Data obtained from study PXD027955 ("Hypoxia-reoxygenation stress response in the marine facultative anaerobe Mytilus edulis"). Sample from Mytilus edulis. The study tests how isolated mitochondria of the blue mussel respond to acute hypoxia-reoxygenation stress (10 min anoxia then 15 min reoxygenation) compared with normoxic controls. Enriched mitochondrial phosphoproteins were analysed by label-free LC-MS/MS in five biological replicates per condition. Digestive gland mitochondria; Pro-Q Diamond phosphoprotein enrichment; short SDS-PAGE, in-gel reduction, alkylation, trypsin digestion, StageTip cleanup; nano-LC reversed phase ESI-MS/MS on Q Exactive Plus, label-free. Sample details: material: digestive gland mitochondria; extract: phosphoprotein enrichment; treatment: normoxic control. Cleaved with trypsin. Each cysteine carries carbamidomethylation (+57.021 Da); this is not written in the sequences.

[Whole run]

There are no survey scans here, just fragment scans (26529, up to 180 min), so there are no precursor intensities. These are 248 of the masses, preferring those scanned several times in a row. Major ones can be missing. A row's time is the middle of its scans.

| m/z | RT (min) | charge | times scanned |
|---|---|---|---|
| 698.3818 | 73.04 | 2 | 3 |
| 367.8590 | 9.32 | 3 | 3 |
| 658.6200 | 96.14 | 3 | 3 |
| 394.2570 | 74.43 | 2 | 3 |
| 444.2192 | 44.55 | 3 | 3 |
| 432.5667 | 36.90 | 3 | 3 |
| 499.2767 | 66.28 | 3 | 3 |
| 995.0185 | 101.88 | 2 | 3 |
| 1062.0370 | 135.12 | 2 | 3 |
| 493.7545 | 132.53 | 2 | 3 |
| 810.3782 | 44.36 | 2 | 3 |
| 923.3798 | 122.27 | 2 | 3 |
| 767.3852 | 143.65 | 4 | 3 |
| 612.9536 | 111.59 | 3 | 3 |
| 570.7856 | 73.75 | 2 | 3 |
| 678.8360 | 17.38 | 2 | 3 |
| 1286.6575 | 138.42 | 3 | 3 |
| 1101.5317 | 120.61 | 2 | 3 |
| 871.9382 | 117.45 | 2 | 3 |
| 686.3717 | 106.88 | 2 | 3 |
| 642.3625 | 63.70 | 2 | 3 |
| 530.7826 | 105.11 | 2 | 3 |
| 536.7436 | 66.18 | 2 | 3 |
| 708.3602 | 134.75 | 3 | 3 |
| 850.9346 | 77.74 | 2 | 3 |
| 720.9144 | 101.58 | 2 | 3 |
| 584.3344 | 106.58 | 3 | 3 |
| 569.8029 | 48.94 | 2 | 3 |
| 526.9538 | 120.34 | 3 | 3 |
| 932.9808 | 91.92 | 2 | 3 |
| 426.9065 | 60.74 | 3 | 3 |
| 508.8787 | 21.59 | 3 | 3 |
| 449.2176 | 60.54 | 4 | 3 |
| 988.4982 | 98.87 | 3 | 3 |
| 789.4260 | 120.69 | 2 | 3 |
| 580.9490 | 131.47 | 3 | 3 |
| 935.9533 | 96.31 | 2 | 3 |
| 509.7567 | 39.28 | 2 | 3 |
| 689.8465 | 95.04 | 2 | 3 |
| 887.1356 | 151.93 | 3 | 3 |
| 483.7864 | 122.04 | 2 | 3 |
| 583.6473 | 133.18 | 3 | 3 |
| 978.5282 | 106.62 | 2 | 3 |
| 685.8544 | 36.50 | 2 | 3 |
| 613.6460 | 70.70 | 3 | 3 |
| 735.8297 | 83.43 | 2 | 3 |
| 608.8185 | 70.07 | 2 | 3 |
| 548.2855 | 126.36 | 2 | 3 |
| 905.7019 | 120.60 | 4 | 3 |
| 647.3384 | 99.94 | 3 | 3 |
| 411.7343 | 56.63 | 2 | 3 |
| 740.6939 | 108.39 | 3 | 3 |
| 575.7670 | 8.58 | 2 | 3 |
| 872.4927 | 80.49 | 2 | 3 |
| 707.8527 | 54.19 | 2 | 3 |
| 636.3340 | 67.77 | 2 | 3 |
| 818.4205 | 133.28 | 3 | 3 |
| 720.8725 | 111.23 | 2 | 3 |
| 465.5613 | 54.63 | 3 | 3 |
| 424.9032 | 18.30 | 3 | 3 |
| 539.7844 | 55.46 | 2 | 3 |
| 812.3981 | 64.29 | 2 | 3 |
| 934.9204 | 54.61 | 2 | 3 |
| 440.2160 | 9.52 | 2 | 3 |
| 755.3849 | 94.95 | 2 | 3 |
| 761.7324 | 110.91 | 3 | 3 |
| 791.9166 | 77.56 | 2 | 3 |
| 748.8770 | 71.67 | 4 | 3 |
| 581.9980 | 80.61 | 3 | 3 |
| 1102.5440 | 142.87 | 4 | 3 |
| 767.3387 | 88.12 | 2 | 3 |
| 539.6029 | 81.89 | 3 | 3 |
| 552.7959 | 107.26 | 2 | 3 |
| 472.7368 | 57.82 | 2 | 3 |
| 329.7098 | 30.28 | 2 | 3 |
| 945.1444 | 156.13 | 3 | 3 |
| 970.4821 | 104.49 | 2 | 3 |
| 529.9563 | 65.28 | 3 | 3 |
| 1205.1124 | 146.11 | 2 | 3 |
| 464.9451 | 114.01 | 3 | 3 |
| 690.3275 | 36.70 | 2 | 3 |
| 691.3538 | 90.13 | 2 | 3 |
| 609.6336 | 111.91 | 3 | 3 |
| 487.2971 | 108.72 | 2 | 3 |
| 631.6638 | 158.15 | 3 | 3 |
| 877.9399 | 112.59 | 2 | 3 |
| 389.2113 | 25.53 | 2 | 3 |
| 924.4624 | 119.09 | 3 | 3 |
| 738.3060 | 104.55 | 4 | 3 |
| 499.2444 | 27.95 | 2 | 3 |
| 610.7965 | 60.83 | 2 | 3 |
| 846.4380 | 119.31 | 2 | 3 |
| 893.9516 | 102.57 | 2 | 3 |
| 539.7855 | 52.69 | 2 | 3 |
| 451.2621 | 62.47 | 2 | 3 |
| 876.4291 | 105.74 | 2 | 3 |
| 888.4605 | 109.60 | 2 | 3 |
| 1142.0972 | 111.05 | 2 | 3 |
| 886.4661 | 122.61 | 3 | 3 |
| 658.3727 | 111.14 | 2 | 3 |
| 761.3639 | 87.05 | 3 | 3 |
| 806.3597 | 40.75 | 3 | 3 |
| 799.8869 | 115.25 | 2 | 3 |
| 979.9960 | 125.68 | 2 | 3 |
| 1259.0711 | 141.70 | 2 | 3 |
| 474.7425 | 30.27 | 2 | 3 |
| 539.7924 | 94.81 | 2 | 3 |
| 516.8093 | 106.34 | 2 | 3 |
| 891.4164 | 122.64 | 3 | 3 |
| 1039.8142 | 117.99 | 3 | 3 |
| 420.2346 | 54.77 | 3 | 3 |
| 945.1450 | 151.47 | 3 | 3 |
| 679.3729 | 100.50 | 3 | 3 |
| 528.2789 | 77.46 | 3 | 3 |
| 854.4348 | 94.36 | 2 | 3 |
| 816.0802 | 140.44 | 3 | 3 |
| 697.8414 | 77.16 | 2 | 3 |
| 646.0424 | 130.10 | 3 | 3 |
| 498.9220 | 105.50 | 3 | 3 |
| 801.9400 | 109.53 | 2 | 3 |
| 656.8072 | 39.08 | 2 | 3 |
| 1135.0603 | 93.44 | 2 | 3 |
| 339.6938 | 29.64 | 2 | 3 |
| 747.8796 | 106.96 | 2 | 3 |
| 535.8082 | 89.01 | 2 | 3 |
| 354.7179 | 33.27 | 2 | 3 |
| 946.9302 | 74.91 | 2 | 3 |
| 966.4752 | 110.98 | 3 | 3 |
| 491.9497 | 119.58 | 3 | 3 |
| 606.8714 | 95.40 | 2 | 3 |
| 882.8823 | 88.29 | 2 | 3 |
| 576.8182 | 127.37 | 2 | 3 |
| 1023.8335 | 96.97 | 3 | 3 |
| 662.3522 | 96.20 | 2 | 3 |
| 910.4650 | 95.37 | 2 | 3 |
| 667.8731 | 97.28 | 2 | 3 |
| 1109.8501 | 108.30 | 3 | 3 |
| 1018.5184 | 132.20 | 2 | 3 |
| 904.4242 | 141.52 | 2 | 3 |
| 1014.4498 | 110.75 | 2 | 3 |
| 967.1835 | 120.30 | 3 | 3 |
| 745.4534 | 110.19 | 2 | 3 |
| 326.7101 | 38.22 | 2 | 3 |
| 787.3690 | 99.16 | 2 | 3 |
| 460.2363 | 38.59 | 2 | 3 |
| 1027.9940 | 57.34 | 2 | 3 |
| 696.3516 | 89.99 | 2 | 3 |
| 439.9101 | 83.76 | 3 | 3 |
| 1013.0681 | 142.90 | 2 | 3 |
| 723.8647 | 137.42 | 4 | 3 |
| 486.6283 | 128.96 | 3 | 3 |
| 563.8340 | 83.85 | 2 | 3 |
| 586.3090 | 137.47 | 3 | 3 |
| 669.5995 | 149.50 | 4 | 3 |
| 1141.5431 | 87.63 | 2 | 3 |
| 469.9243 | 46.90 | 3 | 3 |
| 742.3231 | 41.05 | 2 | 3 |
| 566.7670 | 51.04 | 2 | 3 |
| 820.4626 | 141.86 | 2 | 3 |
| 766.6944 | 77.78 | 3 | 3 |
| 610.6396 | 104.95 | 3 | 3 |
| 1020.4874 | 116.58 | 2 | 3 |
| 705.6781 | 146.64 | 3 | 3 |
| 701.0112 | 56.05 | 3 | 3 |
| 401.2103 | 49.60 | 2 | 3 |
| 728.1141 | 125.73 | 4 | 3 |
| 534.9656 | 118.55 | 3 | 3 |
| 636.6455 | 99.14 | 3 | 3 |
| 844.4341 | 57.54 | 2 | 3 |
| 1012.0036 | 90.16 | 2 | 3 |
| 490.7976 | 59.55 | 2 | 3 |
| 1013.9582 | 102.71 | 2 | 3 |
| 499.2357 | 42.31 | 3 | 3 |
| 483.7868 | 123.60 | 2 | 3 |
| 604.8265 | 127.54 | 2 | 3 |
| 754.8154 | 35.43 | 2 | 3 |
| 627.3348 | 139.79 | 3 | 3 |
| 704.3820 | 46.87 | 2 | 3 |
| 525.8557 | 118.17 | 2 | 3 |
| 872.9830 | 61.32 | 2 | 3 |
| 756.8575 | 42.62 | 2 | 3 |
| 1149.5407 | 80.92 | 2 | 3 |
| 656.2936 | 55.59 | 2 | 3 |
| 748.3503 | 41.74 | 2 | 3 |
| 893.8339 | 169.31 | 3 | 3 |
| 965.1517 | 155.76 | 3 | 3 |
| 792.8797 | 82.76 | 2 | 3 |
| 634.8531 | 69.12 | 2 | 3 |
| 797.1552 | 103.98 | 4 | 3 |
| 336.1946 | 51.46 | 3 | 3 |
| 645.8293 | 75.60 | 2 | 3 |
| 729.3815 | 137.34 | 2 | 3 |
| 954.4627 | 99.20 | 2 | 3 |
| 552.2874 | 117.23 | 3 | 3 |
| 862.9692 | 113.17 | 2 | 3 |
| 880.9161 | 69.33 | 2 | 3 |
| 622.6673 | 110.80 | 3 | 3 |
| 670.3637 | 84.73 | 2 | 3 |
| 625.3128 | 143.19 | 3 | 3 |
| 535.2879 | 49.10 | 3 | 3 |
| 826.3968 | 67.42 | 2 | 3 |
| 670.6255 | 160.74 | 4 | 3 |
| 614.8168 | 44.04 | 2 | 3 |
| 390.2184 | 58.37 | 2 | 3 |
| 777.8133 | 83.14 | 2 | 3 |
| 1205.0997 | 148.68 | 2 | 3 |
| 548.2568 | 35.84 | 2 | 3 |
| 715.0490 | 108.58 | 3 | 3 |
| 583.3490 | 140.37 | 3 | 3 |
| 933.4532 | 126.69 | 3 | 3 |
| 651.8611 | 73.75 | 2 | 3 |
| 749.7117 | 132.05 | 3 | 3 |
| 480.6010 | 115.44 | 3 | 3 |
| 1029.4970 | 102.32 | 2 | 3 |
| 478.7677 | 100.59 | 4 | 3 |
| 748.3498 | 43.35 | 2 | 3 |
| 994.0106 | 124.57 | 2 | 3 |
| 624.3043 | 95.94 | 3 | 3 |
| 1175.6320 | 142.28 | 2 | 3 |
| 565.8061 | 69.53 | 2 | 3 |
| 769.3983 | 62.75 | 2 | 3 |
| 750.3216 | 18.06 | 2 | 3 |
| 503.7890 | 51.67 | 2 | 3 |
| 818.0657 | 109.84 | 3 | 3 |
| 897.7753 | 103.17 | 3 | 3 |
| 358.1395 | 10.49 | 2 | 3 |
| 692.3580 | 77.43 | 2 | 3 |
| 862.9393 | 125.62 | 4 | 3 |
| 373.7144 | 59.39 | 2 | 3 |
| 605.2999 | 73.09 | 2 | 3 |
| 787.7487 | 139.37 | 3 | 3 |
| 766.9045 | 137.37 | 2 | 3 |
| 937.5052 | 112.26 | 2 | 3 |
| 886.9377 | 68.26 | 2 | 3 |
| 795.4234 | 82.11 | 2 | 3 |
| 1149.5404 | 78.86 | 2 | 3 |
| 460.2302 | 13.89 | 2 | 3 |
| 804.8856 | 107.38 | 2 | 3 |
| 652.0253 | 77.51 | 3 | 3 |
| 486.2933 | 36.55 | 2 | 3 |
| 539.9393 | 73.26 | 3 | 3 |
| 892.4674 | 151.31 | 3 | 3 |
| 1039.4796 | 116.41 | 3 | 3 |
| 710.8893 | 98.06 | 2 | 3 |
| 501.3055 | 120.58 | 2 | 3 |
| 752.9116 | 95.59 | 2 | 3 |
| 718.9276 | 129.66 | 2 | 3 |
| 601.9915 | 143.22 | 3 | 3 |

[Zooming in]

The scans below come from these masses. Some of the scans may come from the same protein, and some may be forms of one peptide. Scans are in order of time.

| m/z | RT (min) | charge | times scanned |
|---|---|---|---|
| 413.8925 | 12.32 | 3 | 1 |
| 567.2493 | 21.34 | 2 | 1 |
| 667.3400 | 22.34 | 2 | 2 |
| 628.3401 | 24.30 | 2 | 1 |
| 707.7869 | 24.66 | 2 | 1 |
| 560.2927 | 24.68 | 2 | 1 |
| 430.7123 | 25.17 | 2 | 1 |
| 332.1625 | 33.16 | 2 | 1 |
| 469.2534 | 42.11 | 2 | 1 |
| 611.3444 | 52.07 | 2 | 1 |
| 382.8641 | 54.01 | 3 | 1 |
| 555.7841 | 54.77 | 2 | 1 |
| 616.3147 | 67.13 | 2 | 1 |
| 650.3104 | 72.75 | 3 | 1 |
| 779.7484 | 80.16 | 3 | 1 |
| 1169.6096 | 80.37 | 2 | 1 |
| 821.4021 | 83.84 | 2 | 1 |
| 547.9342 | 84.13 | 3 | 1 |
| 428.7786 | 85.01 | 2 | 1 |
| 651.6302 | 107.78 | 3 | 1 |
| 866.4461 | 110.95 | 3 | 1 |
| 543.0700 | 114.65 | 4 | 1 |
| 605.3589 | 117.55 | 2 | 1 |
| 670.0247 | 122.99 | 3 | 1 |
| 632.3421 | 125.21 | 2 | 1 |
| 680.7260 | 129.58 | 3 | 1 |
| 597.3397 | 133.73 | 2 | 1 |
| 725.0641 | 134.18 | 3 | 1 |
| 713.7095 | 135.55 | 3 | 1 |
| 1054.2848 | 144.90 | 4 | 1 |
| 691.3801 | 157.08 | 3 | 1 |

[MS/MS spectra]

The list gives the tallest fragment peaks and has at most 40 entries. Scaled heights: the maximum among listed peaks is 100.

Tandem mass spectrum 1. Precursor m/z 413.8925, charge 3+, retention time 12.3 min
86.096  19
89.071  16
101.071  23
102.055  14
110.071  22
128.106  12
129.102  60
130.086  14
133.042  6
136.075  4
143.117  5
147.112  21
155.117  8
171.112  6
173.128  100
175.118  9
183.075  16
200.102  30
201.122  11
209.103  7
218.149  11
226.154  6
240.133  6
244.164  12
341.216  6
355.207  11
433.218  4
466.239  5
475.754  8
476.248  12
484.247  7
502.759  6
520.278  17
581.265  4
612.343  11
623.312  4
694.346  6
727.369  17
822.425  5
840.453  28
Peptide: TVAQLDKEHAK
Confidence: 99%
Could also be: none
Explained peaks:
m/z 147.112: y1
m/z 218.149: y2
m/z 355.207: y3
m/z 484.247: y4
m/z 612.343: y5
m/z 727.369: y6
m/z 840.453: y7
m/z 520.278: y9 2+
m/z 201.122: b2
m/z 129.102: y1-H2O
m/z 130.086: y1-NH3
m/z 466.239: y4-H2O
m/z 475.754: y8-H2O 2+
m/z 476.248: y8-NH3 2+
m/z 502.759: b9-H2O 2+
m/z 173.128: a2
m/z 244.164: a3
m/z 143.117: int. VA-CO
m/z 171.112: int. VA
m/z 200.102: int. AQ
m/z 209.103: int. HA
m/z 86.096: imm(L/I)
m/z 101.071: imm(Q)
m/z 102.055: imm(E)
m/z 110.071: imm(H)

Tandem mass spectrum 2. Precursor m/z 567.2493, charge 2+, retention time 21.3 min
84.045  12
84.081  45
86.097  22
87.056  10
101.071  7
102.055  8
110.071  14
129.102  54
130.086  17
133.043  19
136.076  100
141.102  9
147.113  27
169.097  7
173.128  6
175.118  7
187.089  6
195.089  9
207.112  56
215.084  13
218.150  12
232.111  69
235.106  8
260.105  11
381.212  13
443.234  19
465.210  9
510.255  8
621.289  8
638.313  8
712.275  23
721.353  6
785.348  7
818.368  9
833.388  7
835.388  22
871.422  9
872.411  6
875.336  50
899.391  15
Peptide: AYNM[Oxidation]QEYAK
Confidence: 99%
Could also be: none
Explained peaks:
m/z 147.113: y1
m/z 218.150: y2
m/z 381.212: y3
m/z 510.255: y4
m/z 638.313: y5
m/z 785.348: y6
m/z 899.391: y7
m/z 235.106: b2
m/z 129.102: y1-H2O
m/z 130.086: y1-NH3
m/z 621.289: y5-NH3
m/z 721.353: y6-CH4SO
m/z 835.388: y7-CH4SO
m/z 207.112: a2
m/z 84.045: imm(E-H2O)
m/z 84.081: imm(K-NH3)
m/z 87.056: imm(N)
m/z 101.071: imm(Q)
m/z 102.055: imm(E)
m/z 136.076: imm(Y)

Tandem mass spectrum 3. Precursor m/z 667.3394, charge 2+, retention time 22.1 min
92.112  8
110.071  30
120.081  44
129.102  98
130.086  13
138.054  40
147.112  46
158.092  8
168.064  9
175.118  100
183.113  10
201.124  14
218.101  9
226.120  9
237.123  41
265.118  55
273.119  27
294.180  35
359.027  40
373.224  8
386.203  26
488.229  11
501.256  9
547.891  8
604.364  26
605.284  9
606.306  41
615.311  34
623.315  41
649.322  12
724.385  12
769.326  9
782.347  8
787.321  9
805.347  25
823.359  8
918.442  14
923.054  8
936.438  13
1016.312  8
Peptide: no reliable match

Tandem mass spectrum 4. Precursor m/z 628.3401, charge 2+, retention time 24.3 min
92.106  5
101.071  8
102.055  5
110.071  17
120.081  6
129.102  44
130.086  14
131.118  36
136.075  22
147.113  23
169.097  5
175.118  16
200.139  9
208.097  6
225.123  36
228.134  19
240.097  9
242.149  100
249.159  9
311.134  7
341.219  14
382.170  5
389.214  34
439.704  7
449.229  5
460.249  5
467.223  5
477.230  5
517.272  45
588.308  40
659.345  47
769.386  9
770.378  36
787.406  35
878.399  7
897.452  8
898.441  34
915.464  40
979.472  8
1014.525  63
Peptide: IQVQQAAGAGGQK
Confidence: 99%
Could also be: none
Explained peaks:
m/z 147.113: y1
m/z 389.214: y4
m/z 460.249: y5
m/z 517.272: y6
m/z 588.308: y7
m/z 659.345: y8
m/z 787.406: y9
m/z 915.464: y10
m/z 1014.525: y11
m/z 242.149: b2
m/z 341.219: b3
m/z 129.102: y1-H2O
m/z 130.086: y1-NH3
m/z 770.378: y9-NH3
m/z 898.441: y10-NH3
m/z 225.123: b2-NH3
m/z 200.139: int. QV-CO
m/z 228.134: int. QV
m/z 101.071: imm(Q)

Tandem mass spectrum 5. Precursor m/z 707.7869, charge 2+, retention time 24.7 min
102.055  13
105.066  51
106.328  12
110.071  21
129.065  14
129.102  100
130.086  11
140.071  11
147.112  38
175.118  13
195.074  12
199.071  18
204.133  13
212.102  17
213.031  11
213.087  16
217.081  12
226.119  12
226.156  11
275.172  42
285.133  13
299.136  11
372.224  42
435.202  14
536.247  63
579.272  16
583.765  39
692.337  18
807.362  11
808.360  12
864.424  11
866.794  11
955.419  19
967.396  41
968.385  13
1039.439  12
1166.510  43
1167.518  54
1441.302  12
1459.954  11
Peptide: ETSECDGVTCAGK as its M+1 isotope
Confidence: 99%
Could also be: none
Explained peaks:
m/z 147.112: y1
m/z 204.133: y2
m/z 275.172: y3
m/z 435.202: y4
m/z 536.247: y5
m/z 692.337: y7
m/z 807.362: y8
m/z 967.396: y9
m/z 129.102: y1-H2O
m/z 130.086: y1-NH3
m/z 213.087: b2-H2O
m/z 102.055: a1
m/z 808.360: y8 isotope

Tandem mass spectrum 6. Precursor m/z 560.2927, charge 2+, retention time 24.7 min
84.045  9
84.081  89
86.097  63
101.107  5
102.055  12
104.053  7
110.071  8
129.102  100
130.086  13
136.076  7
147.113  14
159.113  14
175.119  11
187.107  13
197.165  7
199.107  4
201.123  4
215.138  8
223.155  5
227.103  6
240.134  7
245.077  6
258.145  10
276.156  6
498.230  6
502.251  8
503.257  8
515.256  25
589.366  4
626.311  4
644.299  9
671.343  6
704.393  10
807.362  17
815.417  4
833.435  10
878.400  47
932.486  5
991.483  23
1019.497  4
Peptide: KLAYEPNER
Confidence: 99%
Could also be: none
Explained peaks:
m/z 175.119: y1
m/z 515.256: y4
m/z 644.299: y5
m/z 807.362: y6
m/z 878.400: y7
m/z 991.483: y8
m/z 498.230: y4-NH3
m/z 101.107: a1
m/z 84.045: imm(E-H2O)
m/z 84.081: imm(K-NH3)
m/z 86.097: imm(L/I)
m/z 102.055: imm(E)
m/z 136.076: imm(Y)

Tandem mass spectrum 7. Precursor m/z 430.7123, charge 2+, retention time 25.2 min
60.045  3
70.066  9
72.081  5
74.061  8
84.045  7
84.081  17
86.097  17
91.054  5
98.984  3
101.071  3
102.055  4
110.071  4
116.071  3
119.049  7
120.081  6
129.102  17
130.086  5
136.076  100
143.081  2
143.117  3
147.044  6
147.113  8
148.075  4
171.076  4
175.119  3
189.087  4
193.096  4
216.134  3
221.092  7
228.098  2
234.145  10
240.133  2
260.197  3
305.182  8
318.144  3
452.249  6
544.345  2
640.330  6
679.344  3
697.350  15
Peptide: YGSTFASK
Confidence: 99%
Could also be: none
Explained peaks:
m/z 147.113: y1
m/z 234.145: y2
m/z 305.182: y3
m/z 452.249: y4
m/z 640.330: y6
m/z 697.350: y7
m/z 221.092: b2
m/z 129.102: y1-H2O
m/z 130.086: y1-NH3
m/z 216.134: y2-H2O
m/z 679.344: y7-H2O
m/z 193.096: a2
m/z 171.076: int. ST-H2O
m/z 189.087: int. ST
m/z 60.045: imm(S)
m/z 74.061: imm(T)
m/z 84.081: imm(K-NH3)
m/z 120.081: imm(F)
m/z 136.076: imm(Y)

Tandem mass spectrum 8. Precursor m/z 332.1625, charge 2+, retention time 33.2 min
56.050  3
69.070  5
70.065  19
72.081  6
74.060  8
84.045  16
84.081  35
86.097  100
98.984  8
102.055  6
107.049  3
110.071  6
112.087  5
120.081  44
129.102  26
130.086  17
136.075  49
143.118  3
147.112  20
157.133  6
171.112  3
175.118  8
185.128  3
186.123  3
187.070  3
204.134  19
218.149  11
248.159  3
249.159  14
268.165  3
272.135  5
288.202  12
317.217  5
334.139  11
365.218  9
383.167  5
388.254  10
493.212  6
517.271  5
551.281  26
Peptide: no peptide assigned

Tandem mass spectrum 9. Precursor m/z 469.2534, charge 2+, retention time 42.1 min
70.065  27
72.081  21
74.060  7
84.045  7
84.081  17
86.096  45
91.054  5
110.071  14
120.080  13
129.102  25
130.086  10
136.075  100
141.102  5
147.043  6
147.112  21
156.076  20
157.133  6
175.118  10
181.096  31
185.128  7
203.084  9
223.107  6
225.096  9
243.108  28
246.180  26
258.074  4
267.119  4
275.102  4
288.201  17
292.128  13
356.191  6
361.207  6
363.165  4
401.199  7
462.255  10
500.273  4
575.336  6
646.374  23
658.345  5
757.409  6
Peptide: YQALTDVK
Confidence: 99%
Could also be: none
Explained peaks:
m/z 147.112: y1
m/z 246.180: y2
m/z 361.207: y3
m/z 462.255: y4
m/z 575.336: y5
m/z 646.374: y6
m/z 292.128: b2
m/z 363.165: b3
m/z 129.102: y1-H2O
m/z 130.086: y1-NH3
m/z 757.409: y7-NH3
m/z 275.102: b2-NH3
m/z 157.133: int. AL-CO
m/z 185.128: int. AL
m/z 401.199: int. ALTD
m/z 72.081: imm(V)
m/z 74.060: imm(T)
m/z 84.045: imm(Q-NH3)
m/z 84.081: imm(K-NH3)
m/z 86.096: imm(L/I)
m/z 136.075: imm(Y)

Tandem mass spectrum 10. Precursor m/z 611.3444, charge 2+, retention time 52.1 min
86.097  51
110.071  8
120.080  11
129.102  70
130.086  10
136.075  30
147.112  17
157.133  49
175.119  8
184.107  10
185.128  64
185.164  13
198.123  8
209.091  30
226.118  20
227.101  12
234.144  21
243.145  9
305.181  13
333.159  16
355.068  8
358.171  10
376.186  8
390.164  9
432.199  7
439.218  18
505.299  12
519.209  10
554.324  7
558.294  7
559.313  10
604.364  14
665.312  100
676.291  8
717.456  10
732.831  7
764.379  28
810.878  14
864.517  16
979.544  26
Peptide: NKDFIVTVASK
Confidence: 99%
Could also be: none
Explained peaks:
m/z 147.112: y1
m/z 234.144: y2
m/z 305.181: y3
m/z 505.299: y5
m/z 604.364: y6
m/z 717.456: y7
m/z 864.517: y8
m/z 979.544: y9
m/z 554.324: y10 2+
m/z 243.145: b2
m/z 358.171: b3
m/z 129.102: y1-H2O
m/z 130.086: y1-NH3
m/z 226.118: b2-NH3
m/z 376.186: int. DFI
m/z 86.097: imm(L/I)
m/z 120.080: imm(F)

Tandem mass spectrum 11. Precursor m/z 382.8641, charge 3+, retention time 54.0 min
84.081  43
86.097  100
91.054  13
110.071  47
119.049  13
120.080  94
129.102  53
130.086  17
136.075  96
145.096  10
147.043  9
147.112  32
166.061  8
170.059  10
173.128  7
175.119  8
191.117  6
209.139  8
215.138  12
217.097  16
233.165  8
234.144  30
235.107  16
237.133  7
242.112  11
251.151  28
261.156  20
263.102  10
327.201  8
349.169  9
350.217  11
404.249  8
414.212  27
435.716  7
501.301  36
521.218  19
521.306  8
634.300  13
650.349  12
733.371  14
Peptide: YLHVLGDDSK
Confidence: 99%
Could also be: none
Explained peaks:
m/z 147.112: y1
m/z 234.144: y2
m/z 349.169: y3
m/z 521.218: y5
m/z 634.300: y6
m/z 733.371: y7
m/z 435.716: y8 2+
m/z 414.212: b3
m/z 129.102: y1-H2O
m/z 130.086: y1-NH3
m/z 209.139: int. HV-CO
m/z 237.133: int. HV
m/z 251.151: int. LH
m/z 350.217: int. LHV
m/z 84.081: imm(K-NH3)
m/z 86.097: imm(L/I)
m/z 110.071: imm(H)
m/z 136.075: imm(Y)

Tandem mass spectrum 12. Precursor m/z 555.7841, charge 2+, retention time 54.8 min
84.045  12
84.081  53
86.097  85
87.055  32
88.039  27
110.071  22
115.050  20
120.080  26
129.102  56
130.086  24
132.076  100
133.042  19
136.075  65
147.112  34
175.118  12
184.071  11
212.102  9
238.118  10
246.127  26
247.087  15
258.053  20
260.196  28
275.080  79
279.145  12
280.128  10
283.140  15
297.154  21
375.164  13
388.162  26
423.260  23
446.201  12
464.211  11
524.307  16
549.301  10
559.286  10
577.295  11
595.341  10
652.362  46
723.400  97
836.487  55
Peptide: NCLAGATYLK
Confidence: 99%
Could also be: none
Explained peaks:
m/z 147.112: y1
m/z 260.196: y2
m/z 423.260: y3
m/z 524.307: y4
m/z 595.341: y5
m/z 652.362: y6
m/z 723.400: y7
m/z 836.487: y8
m/z 275.080: b2
m/z 388.162: b3
m/z 129.102: y1-H2O
m/z 130.086: y1-NH3
m/z 258.053: b2-NH3
m/z 87.055: a1
m/z 247.087: a2
m/z 84.081: imm(K-NH3)
m/z 86.097: imm(L/I)
m/z 133.042: imm(C(cam))
m/z 136.075: imm(Y)

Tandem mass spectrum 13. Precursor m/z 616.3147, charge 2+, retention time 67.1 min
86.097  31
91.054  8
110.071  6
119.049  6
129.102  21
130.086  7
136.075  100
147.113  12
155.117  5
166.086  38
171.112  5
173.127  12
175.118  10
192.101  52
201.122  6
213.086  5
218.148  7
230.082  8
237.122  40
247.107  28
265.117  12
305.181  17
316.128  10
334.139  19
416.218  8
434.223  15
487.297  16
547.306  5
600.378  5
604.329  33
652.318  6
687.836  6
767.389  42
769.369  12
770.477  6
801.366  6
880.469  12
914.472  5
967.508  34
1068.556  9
Peptide: YTSLYGIESAK
Confidence: 99%
Could also be: none
Explained peaks:
m/z 147.113: y1
m/z 218.148: y2
m/z 305.181: y3
m/z 434.223: y4
m/z 547.306: y5
m/z 604.329: y6
m/z 767.389: y7
m/z 880.469: y8
m/z 967.508: y9
m/z 1068.556: y10
m/z 265.117: b2
m/z 129.102: y1-H2O
m/z 130.086: y1-NH3
m/z 201.122: y2-NH3
m/z 416.218: y4-H2O
m/z 247.107: b2-H2O
m/z 334.139: b3-H2O
m/z 237.122: a2
m/z 171.112: int. GI
m/z 86.097: imm(L/I)
m/z 136.075: imm(Y)

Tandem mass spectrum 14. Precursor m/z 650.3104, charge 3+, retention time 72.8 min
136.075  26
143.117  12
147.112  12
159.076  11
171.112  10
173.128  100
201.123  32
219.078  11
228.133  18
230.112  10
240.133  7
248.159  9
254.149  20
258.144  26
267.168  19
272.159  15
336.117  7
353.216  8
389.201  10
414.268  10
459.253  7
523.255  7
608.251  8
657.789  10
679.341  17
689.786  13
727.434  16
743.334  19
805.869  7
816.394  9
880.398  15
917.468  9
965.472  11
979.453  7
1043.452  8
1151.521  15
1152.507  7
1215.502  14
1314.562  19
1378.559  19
Peptide: TVGLTVYGDYHGYSAM[Oxidation]AK
Confidence: 99%
Could also be: none
Explained peaks:
m/z 147.112: y1
m/z 523.255: y5
m/z 743.334: y7
m/z 880.398: y8
m/z 1043.452: y9
m/z 1215.502: y11
m/z 608.251: y11 2+
m/z 1378.559: y12
m/z 689.786: y12 2+
m/z 201.123: b2
m/z 258.144: b3
m/z 459.253: y5-CH4SO
m/z 679.341: y7-CH4SO
m/z 816.394: y8-CH4SO
m/z 979.453: y9-CH4SO
m/z 1314.562: y12-CH4SO
m/z 657.789: y12-CH4SO 2+
m/z 240.133: b3-H2O
m/z 353.216: b4-H2O
m/z 173.128: a2
m/z 143.117: int. GL-CO
m/z 159.076: int. SA
m/z 171.112: int. GL
m/z 219.078: int. AM[Oxidation]
m/z 254.149: int. GLT-H2O
m/z 272.159: int. GLT
m/z 336.117: int. YGD
m/z 136.075: imm(Y)

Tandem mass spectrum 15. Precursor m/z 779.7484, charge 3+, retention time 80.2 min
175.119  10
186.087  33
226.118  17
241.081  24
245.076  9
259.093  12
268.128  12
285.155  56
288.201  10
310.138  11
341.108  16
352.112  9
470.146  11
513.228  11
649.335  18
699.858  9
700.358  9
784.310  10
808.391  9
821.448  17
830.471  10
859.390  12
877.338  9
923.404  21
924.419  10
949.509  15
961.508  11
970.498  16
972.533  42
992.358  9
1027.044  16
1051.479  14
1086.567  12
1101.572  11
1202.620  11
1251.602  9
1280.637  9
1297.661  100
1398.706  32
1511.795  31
Peptide: NAVIASNGVLTPNHQYIQELR
Confidence: 99%
Could also be: none
Explained peaks:
m/z 175.119: y1
m/z 288.201: y2
m/z 821.448: y6
m/z 949.509: y7
m/z 1086.567: y8
m/z 1297.661: y10
m/z 649.335: y10 2+
m/z 1398.706: y11
m/z 699.858: y11 2+
m/z 1511.795: y12
m/z 970.498: y17 2+
m/z 1027.044: y18 2+
m/z 186.087: b2
m/z 285.155: b3
m/z 1280.637: y10-NH3
m/z 268.128: b3-NH3
m/z 700.358: y11 2+ isotope

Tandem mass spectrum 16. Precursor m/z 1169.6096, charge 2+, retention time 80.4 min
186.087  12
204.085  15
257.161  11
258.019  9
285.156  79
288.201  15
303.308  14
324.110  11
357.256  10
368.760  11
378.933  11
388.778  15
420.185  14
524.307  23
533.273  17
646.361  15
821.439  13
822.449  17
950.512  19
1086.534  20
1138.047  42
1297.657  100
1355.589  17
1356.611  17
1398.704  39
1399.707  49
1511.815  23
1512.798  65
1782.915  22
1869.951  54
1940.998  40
Compared with scan 15, the neutral mass is about 0.98 Da heavier. Recurring here: scan 15's b2, b3, y2, y6, y10, y11 and y12.
Peptide: NAVIASN[Deamidated]GVLTPNHQYIQELR
Confidence: 85%
Could also be: something else (prob. 15%)
Explained peaks:
m/z 288.201: y2
m/z 821.439: y6
m/z 1297.657: y10
m/z 1398.704: y11
m/z 1511.815: y12
m/z 1782.915: y15
m/z 1869.951: y16
m/z 1940.998: y17
m/z 186.087: b2
m/z 285.156: b3
m/z 257.161: a3
m/z 533.273: int. QYIQ
m/z 1399.707: y11 isotope

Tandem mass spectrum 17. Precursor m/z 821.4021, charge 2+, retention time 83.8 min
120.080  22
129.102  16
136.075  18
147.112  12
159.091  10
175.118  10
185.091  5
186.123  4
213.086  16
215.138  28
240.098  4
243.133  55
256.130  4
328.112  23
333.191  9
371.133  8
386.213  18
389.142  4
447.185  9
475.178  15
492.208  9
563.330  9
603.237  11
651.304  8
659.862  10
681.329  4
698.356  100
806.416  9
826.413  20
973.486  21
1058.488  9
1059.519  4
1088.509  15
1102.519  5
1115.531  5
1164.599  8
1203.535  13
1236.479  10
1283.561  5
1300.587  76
Peptide: LEVPDDFQPTNPNR
Confidence: 90%
Could also be: none
Explained peaks:
m/z 175.118: y1
m/z 386.213: y3
m/z 698.356: y6
m/z 826.413: y7
m/z 973.486: y8
m/z 1088.509: y9
m/z 1203.535: y10
m/z 1300.587: y11
m/z 243.133: b2
m/z 681.329: y6-NH3
m/z 1283.561: y11-NH3
m/z 215.138: a2
m/z 185.091: int. PD-CO
m/z 213.086: int. PD
m/z 328.112: int. PDD
m/z 475.178: int. PDDF
m/z 603.237: int. PDDFQ
m/z 120.080: imm(F)

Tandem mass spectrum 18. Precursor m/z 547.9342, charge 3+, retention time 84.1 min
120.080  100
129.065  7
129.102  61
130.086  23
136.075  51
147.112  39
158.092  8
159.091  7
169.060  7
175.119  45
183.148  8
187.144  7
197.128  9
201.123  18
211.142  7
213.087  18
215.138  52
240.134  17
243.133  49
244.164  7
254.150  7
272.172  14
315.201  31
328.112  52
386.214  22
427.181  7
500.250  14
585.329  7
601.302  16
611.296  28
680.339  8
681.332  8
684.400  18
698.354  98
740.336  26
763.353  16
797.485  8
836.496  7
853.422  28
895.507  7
Same neutral mass as scan 17, in a different charge state and at about the same time. Recurring here: that scan's b2, y1, y3 and y6.
Peptide: LEVPDDFQPTNPNR
Confidence: 90%
Could also be: none
Explained peaks:
m/z 175.119: y1
m/z 386.214: y3
m/z 500.250: y4
m/z 601.302: y5
m/z 698.354: y6
m/z 243.133: b2
m/z 158.092: y1-NH3
m/z 680.339: y6-H2O
m/z 681.332: y6-NH3
m/z 215.138: a2
m/z 197.128: int. VP
m/z 213.087: int. PD
m/z 328.112: int. PDD
m/z 427.181: int. VPDD
m/z 120.080: imm(F)

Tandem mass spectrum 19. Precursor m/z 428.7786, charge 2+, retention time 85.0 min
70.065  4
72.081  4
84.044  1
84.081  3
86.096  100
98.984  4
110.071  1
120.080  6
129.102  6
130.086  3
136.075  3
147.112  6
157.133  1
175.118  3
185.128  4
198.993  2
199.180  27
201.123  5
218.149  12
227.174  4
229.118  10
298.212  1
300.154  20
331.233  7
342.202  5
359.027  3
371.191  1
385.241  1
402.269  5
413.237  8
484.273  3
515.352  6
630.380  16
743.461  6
Peptide: LLDLALAK
Confidence: 99%
Could also be: none
Explained peaks:
m/z 147.112: y1
m/z 218.149: y2
m/z 331.233: y3
m/z 402.269: y4
m/z 515.352: y5
m/z 630.380: y6
m/z 743.461: y7
m/z 227.174: b2
m/z 342.202: b3
m/z 129.102: y1-H2O
m/z 130.086: y1-NH3
m/z 201.123: y2-NH3
m/z 385.241: y4-NH3
m/z 199.180: a2
m/z 157.133: int. LA-CO
m/z 185.128: int. LA
m/z 229.118: int. LD
m/z 298.212: int. LAL
m/z 300.154: int. DLA
m/z 413.237: int. LDLA
m/z 84.081: imm(K-NH3)
m/z 86.096: imm(L/I)

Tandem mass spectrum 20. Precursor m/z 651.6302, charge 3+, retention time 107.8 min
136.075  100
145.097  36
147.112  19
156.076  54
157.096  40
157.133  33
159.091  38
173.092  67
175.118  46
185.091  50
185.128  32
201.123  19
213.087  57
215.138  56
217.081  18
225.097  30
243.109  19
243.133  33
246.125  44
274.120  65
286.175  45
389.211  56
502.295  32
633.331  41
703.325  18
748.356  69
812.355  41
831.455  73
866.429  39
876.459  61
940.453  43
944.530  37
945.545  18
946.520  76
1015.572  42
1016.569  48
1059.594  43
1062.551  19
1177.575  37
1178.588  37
Peptide: SPDTFYDSVKDM[Oxidation]VFER as its M+1 isotope
Confidence: 65%
Could also be: something else (prob. 35%)
Explained peaks:
m/z 175.118: y1
m/z 812.355: y6
m/z 940.453: y7
m/z 185.091: b2
m/z 633.331: y5-CH4SO
m/z 876.459: y7-CH4SO
m/z 1062.551: y9-CH4SO
m/z 157.096: a2
m/z 136.075: imm(Y)

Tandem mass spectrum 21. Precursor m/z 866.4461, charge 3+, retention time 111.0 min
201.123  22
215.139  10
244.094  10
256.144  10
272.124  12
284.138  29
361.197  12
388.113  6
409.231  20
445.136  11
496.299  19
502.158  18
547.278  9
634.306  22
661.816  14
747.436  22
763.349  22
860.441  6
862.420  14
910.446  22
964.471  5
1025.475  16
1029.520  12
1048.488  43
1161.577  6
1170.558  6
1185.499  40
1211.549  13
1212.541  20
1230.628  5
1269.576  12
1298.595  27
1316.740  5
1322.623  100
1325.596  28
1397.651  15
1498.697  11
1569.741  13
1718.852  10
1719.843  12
Peptide: SLLTTQSFPWIPSSSGCPQLPHR as its M+1 isotope
Confidence: 90%
Could also be: none
Explained peaks:
m/z 409.231: y3
m/z 747.436: y6
m/z 964.471: y8
m/z 1322.623: y12
m/z 661.816: y12 2+
m/z 1718.852: y15
m/z 201.123: b2
m/z 1161.577: b10
m/z 860.441: precursor-NH3 3+
m/z 272.124: int. PSS
m/z 1719.843: y15 isotope

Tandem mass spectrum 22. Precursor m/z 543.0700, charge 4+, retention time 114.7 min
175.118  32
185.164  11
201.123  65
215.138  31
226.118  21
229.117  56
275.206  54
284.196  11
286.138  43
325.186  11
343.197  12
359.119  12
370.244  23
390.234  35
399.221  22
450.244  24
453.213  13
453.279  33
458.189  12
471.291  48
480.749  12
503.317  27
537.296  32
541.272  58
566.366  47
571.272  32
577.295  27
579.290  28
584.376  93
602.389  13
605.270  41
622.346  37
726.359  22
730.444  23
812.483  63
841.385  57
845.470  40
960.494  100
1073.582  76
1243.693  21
Peptide: KLQTIIDLGLLDDQVIDKK as its M+1 isotope
Confidence: 99%
Could also be: none
Explained peaks:
m/z 275.206: y2
m/z 390.234: y3
m/z 503.317: y4
m/z 602.389: y5
m/z 730.444: y6
m/z 845.470: y7
m/z 960.494: y8
m/z 480.749: y8 2+
m/z 1073.582: y9
m/z 537.296: y9 2+
m/z 1243.693: y11
m/z 622.346: y11 2+
m/z 370.244: b3
m/z 471.291: b4
m/z 584.376: b5
m/z 812.483: b7
m/z 453.279: b4-H2O
m/z 566.366: b5-H2O
m/z 201.123: int. ID-CO
m/z 215.138: int. TI
m/z 229.117: int. ID
m/z 284.196: int. LGL
m/z 286.138: int. DLG
m/z 325.186: int. LQT-H2O
m/z 343.197: int. LQT
m/z 359.119: int. DDQ
m/z 399.221: int. IDLG
m/z 458.189: int. DDQV

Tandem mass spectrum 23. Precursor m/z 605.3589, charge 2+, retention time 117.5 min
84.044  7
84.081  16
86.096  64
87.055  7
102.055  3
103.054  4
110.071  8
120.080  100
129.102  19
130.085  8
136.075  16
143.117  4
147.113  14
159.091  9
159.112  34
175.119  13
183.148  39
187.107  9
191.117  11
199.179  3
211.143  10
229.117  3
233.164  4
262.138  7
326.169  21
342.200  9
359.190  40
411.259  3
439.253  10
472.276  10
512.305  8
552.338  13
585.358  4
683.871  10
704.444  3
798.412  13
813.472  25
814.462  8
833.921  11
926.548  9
Peptide: SVPIDLLLPDK
Confidence: 99%
Could also be: none
Explained peaks:
m/z 147.113: y1
m/z 262.138: y2
m/z 359.190: y3
m/z 472.276: y4
m/z 585.358: y5
m/z 813.472: y7
m/z 926.548: y8
m/z 512.305: y9 2+
m/z 187.107: b2
m/z 129.102: y1-H2O
m/z 130.085: y1-NH3
m/z 159.112: a2
m/z 326.169: int. PID
m/z 342.200: int. IDL
m/z 439.253: int. PIDL
m/z 552.338: int. PIDLL
m/z 84.081: imm(K-NH3)
m/z 86.096: imm(L/I)

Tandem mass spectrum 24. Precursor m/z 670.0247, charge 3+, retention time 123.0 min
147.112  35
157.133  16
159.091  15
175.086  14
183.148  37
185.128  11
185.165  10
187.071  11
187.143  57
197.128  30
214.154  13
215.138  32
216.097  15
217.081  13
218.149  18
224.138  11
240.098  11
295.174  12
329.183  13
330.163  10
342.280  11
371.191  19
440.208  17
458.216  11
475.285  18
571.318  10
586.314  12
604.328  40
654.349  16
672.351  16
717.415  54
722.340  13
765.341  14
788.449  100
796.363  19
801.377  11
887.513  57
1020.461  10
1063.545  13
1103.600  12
Peptide: ITDAGLTYASQVAIEQLSK
Confidence: 99%
Could also be: none
Explained peaks:
m/z 147.112: y1
m/z 475.285: y4
m/z 604.328: y5
m/z 717.415: y6
m/z 788.449: y7
m/z 887.513: y8
m/z 215.138: b2
m/z 330.163: b3
m/z 458.216: b5
m/z 672.351: b7
m/z 586.314: y5-H2O
m/z 197.128: b2-H2O
m/z 440.208: b5-H2O
m/z 654.349: b7-H2O
m/z 187.143: a2
m/z 157.133: int. AI-CO
m/z 185.128: int. AI
m/z 187.071: int. DA
m/z 216.097: int. SQ
m/z 217.081: int. TD
m/z 371.191: int. IEQ

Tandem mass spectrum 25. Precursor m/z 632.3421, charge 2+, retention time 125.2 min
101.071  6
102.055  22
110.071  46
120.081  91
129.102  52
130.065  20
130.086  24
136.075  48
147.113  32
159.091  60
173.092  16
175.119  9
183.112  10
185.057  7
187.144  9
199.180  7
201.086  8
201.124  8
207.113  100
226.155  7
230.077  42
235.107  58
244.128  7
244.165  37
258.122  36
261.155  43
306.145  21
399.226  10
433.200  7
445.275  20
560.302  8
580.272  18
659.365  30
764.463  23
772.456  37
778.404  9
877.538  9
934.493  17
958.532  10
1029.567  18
Peptide: SFAWLVDAINK
Confidence: 99%
Could also be: none
Explained peaks:
m/z 147.113: y1
m/z 261.155: y2
m/z 445.275: y4
m/z 560.302: y5
m/z 659.365: y6
m/z 772.456: y7
m/z 958.532: y8
m/z 1029.567: y9
m/z 235.107: b2
m/z 306.145: b3
m/z 129.102: y1-H2O
m/z 130.086: y1-NH3
m/z 244.128: y2-NH3
m/z 207.113: a2
m/z 258.122: int. AW
m/z 399.226: int. LVDA
m/z 120.081: imm(F)
m/z 159.091: imm(W)
Looks chimeric with: DNVGVVVFGNDK/2 at m/z 631.82, with b2 230.077, y4 433.200, y5 580.272, y7 778.404, y9 934.493

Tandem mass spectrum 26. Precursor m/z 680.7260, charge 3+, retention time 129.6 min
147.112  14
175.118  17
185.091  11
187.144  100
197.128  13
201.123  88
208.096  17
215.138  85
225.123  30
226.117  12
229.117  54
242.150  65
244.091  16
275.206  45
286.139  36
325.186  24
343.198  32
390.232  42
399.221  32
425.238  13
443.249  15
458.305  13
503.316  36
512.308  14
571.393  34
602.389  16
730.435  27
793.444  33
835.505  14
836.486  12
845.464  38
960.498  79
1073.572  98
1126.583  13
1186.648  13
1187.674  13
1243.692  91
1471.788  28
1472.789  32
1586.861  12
Peptide: LQTIIDLGLLDDQVIDKK
Confidence: 99%
Could also be: none
Explained peaks:
m/z 147.112: y1
m/z 275.206: y2
m/z 390.232: y3
m/z 503.316: y4
m/z 602.389: y5
m/z 730.435: y6
m/z 845.464: y7
m/z 960.498: y8
m/z 1073.572: y9
m/z 1186.648: y10
m/z 1243.692: y11
m/z 1471.788: y13
m/z 242.150: b2
m/z 343.198: b3
m/z 225.123: b2-NH3
m/z 325.186: b3-H2O
m/z 836.486: b8-H2O
m/z 187.144: int. TI-CO
m/z 197.128: int. TI-H2O
m/z 201.123: int. ID-CO
m/z 215.138: int. TI
m/z 229.117: int. ID
m/z 244.091: int. DQ
m/z 286.139: int. DLG
m/z 399.221: int. IDLG
m/z 443.249: int. TIID
m/z 1472.789: y13 isotope

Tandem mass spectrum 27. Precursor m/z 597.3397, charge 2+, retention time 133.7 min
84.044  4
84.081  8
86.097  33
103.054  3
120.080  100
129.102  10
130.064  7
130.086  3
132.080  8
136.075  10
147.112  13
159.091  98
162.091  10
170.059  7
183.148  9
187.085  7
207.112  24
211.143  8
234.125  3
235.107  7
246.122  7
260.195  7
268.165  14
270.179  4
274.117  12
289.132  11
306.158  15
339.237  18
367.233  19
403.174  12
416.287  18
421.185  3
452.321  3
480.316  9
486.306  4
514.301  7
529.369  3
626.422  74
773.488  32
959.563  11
Peptide: FSWFPIGVLK
Confidence: 99%
Could also be: none
Explained peaks:
m/z 147.112: y1
m/z 260.195: y2
m/z 416.287: y4
m/z 529.369: y5
m/z 626.422: y6
m/z 773.488: y7
m/z 959.563: y8
m/z 235.107: b2
m/z 421.185: b3
m/z 129.102: y1-H2O
m/z 130.086: y1-NH3
m/z 403.174: b3-H2O
m/z 207.112: a2
m/z 183.148: int. PI-CO
m/z 211.143: int. PI
m/z 246.122: int. SW-CO
m/z 268.165: int. PIG
m/z 270.179: int. IGV
m/z 274.117: int. SW
m/z 367.233: int. PIGV
m/z 480.316: int. PIGVL
m/z 84.081: imm(K-NH3)
m/z 86.097: imm(L/I)
m/z 120.080: imm(F)
m/z 159.091: imm(W)

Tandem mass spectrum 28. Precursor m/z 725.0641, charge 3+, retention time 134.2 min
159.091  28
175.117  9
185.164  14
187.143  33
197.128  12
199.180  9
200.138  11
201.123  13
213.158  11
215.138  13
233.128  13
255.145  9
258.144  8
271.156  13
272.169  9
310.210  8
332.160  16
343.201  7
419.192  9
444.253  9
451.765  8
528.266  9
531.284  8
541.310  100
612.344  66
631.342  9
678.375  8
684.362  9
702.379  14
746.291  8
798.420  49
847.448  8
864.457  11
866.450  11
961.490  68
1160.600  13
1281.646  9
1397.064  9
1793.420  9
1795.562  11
Peptide: IAPYASVIINGIYWAPTAPR
Confidence: 90%
Could also be: none
Explained peaks:
m/z 175.117: y1
m/z 272.169: y2
m/z 343.201: y3
m/z 444.253: y4
m/z 541.310: y5
m/z 271.156: y5 2+
m/z 612.344: y6
m/z 798.420: y7
m/z 961.490: y8
m/z 702.379: b7
m/z 255.145: y2-NH3
m/z 684.362: b7-H2O
m/z 185.164: int. VI-CO
m/z 213.158: int. VI
m/z 258.144: int. ASV
m/z 332.160: int. APY
m/z 419.192: int. PYAS
m/z 631.342: int. PYASVI
m/z 159.091: imm(W)

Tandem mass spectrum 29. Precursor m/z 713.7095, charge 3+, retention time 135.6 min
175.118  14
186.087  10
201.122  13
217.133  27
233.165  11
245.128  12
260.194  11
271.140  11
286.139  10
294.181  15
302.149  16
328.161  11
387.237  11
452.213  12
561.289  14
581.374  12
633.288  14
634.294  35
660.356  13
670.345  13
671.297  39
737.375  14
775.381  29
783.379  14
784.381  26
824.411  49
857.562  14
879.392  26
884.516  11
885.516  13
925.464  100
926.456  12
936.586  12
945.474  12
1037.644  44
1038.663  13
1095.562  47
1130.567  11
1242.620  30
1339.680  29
Peptide: VGAAPMQQLINAGIDVGEDIK
Confidence: 90%
Could also be: none
Explained peaks:
m/z 260.194: y2
m/z 561.289: y5
m/z 660.356: y6
m/z 775.381: y7
m/z 1130.567: y11
m/z 783.379: b8

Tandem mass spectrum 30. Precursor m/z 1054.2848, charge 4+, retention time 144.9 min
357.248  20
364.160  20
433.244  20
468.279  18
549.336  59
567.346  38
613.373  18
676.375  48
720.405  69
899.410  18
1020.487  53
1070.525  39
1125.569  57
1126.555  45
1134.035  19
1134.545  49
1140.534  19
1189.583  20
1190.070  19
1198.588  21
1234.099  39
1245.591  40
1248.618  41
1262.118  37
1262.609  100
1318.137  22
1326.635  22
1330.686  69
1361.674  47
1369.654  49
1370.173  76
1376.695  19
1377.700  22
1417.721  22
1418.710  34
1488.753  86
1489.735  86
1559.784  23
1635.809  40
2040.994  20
Peptide: SLGPLVFVFTGSGNVSQGAQQ[Deamidated]VFQEFPHEYIEPEHLPK
Confidence: 45%
Could also be: SLGPLVFVFTGSGNVSQGAQQVFQ[Deamidated]EFPHEYIEPEHLPK (prob. 20%); SLGPLVFVFTGSGNVSQGAQQVFQEFPHEYIEPEHLPK as its M+1 isotope (prob. 5%); SLGPLVFVFTGSGNVSQGAQ[Deamidated]QVFQEFPHEYIEPEHLPK (prob. 5%); something else (prob. 25%)
Explained peaks under the best match:
m/z 357.248: y3
m/z 720.405: y6
m/z 1488.753: y12
m/z 1635.809: y13
m/z 1020.487: y16 2+
m/z 1134.545: y18 2+
m/z 1198.588: y19 2+
m/z 1234.099: y20 2+
m/z 1262.609: y21 2+
m/z 1326.635: y22 2+
m/z 1370.173: y23 2+
m/z 468.279: b5
m/z 567.346: b6
m/z 1376.695: b14
m/z 1189.583: y19-H2O 2+
m/z 1190.070: y19-NH3 2+
m/z 1318.137: y22-NH3 2+
m/z 549.336: b6-H2O
m/z 364.160: int. PHE
m/z 1377.700: b14 isotope

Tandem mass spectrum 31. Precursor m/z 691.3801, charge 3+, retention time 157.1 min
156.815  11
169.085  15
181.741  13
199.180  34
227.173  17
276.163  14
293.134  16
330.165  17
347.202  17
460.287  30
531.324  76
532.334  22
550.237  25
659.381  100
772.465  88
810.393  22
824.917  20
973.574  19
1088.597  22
Peptide: LISDVQDTIDSLLQALATR
Confidence: 90%
Could also be: none
Explained peaks:
m/z 276.163: y2
m/z 347.202: y3
m/z 460.287: y4
m/z 531.324: y5
m/z 659.381: y6
m/z 772.465: y7
m/z 227.173: b2
m/z 199.180: a2
m/z 330.165: int. DTI

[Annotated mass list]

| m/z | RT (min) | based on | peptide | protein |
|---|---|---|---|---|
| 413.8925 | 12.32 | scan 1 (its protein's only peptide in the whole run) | TVAQLDKEHAK | MTSS1 (A0A8S3Q9U2) (rests on one peptide) |
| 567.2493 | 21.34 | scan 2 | AYNM[Oxidation]QEYAK | AASS (A0A8S3PRE3) |
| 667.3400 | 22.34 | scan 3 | unknown | - |
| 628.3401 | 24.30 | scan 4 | IQVQQAAGAGGQK | Uncharacterized protein (A0A8S3TJJ4) |
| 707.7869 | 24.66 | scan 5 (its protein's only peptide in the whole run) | ETSECDGVTCAGK as its M+1 isotope | Metalloendopeptidase (A0A8S3SKJ4) (rests on one peptide) |
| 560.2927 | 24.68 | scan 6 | KLAYEPNER | AASS (A0A8S3PRE3) |
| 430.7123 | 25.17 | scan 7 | YGSTFASK | AASS (A0A8S3PRE3) |
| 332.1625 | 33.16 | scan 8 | unknown | - |
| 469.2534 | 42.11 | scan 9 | YQALTDVK | Ndh1 (A0A8S3QIA2) |
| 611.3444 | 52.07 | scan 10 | NKDFIVTVASK | AASS (A0A8S3PRE3) |
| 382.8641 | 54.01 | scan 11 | YLHVLGDDSK | Ndh1 (A0A8S3QIA2) |
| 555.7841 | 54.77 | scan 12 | NCLAGATYLK | AASS (A0A8S3PRE3) |
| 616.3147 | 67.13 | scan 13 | YTSLYGIESAK | AASS (A0A8S3PRE3) |
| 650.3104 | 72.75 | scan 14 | TVGLTVYGDYHGYSAM[Oxidation]AK | AASS (A0A8S3PRE3) |
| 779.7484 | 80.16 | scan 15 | NAVIASNGVLTPNHQYIQELR | AASS (A0A8S3PRE3) |
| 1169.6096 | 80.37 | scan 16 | NAVIASN[Deamidated]GVLTPNHQYIQELR | AASS (A0A8S3PRE3) |
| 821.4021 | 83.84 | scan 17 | LEVPDDFQPTNPNR | Bicarbonate transporter-like transmembrane domain-containing protein (A0A8S3UN20) |
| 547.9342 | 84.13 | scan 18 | LEVPDDFQPTNPNR | Bicarbonate transporter-like transmembrane domain-containing protein (A0A8S3UN20) |
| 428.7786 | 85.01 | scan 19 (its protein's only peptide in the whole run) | LLDLALAK | TDRD1_4_6_7 (A0A8S3TYJ0) (rests on one peptide) |
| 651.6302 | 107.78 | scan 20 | SPDTFYDSVKDM[Oxidation]VFER as its M+1 isotope (uncertain) | AASS (A0A8S3PRE3), if the peptide is right |
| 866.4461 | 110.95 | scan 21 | SLLTTQSFPWIPSSSGCPQLPHR as its M+1 isotope | AASS (A0A8S3PRE3) |
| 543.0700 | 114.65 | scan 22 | KLQTIIDLGLLDDQVIDKK as its M+1 isotope | AASS (A0A8S3PRE3) |
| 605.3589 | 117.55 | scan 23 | SVPIDLLLPDK | AASS (A0A8S3PRE3) |
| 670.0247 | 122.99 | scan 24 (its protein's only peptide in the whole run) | ITDAGLTYASQVAIEQLSK | LBP (A0A8S3T6Q4) (rests on one peptide) |
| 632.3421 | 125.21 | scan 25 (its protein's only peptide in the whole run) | SFAWLVDAINK | Uncharacterized protein (A0A8S3T428) (rests on one peptide) |
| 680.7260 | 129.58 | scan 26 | LQTIIDLGLLDDQVIDKK | AASS (A0A8S3PRE3) |
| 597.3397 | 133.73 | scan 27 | FSWFPIGVLK | AASS (A0A8S3PRE3) |
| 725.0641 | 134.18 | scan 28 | IAPYASVIINGIYWAPTAPR | AASS (A0A8S3PRE3) |
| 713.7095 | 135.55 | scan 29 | VGAAPMQQLINAGIDVGEDIK | Uncharacterized protein (A0A8S3TJJ4) |
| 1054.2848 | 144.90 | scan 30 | SLGPLVFVFTGSGNVSQGAQQ[Deamidated]VFQEFPHEYIEPEHLPK (only a guess) | AASS (A0A8S3PRE3), if the peptide is right |
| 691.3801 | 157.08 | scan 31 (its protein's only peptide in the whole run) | LISDVQDTIDSLLQALATR | HEAT repeat-containing protein 5A (A0A8S3UF22) (rests on one peptide) |

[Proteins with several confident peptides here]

- Scans 2, 6, 7, 10, 12, 13, 14, 15, 16, 21, 22, 23, 26, 27 and 28: 14 peptides of AASS (MEDL_1587, A0A8S3PRE3). These scans cover residues 74-82, 102-112, 299-326, 335-357, 455-475, 513-523, 662-681, 719-729, 804-822, 836-844 and 866-883 of its 939 residues. Scans 20 and 30 may belong here too.
- Scans 4 and 29: 2 peptides of Uncharacterized protein (MEDL_46492, A0A8S3TJJ4). These scans cover residues 172-205 of its 503 residues.
- Scans 9 and 11: 2 peptides of Ndh1 (MEDL_9271, A0A8S3QIA2). These scans cover residues 103-112 and 170-177 of its 187 residues.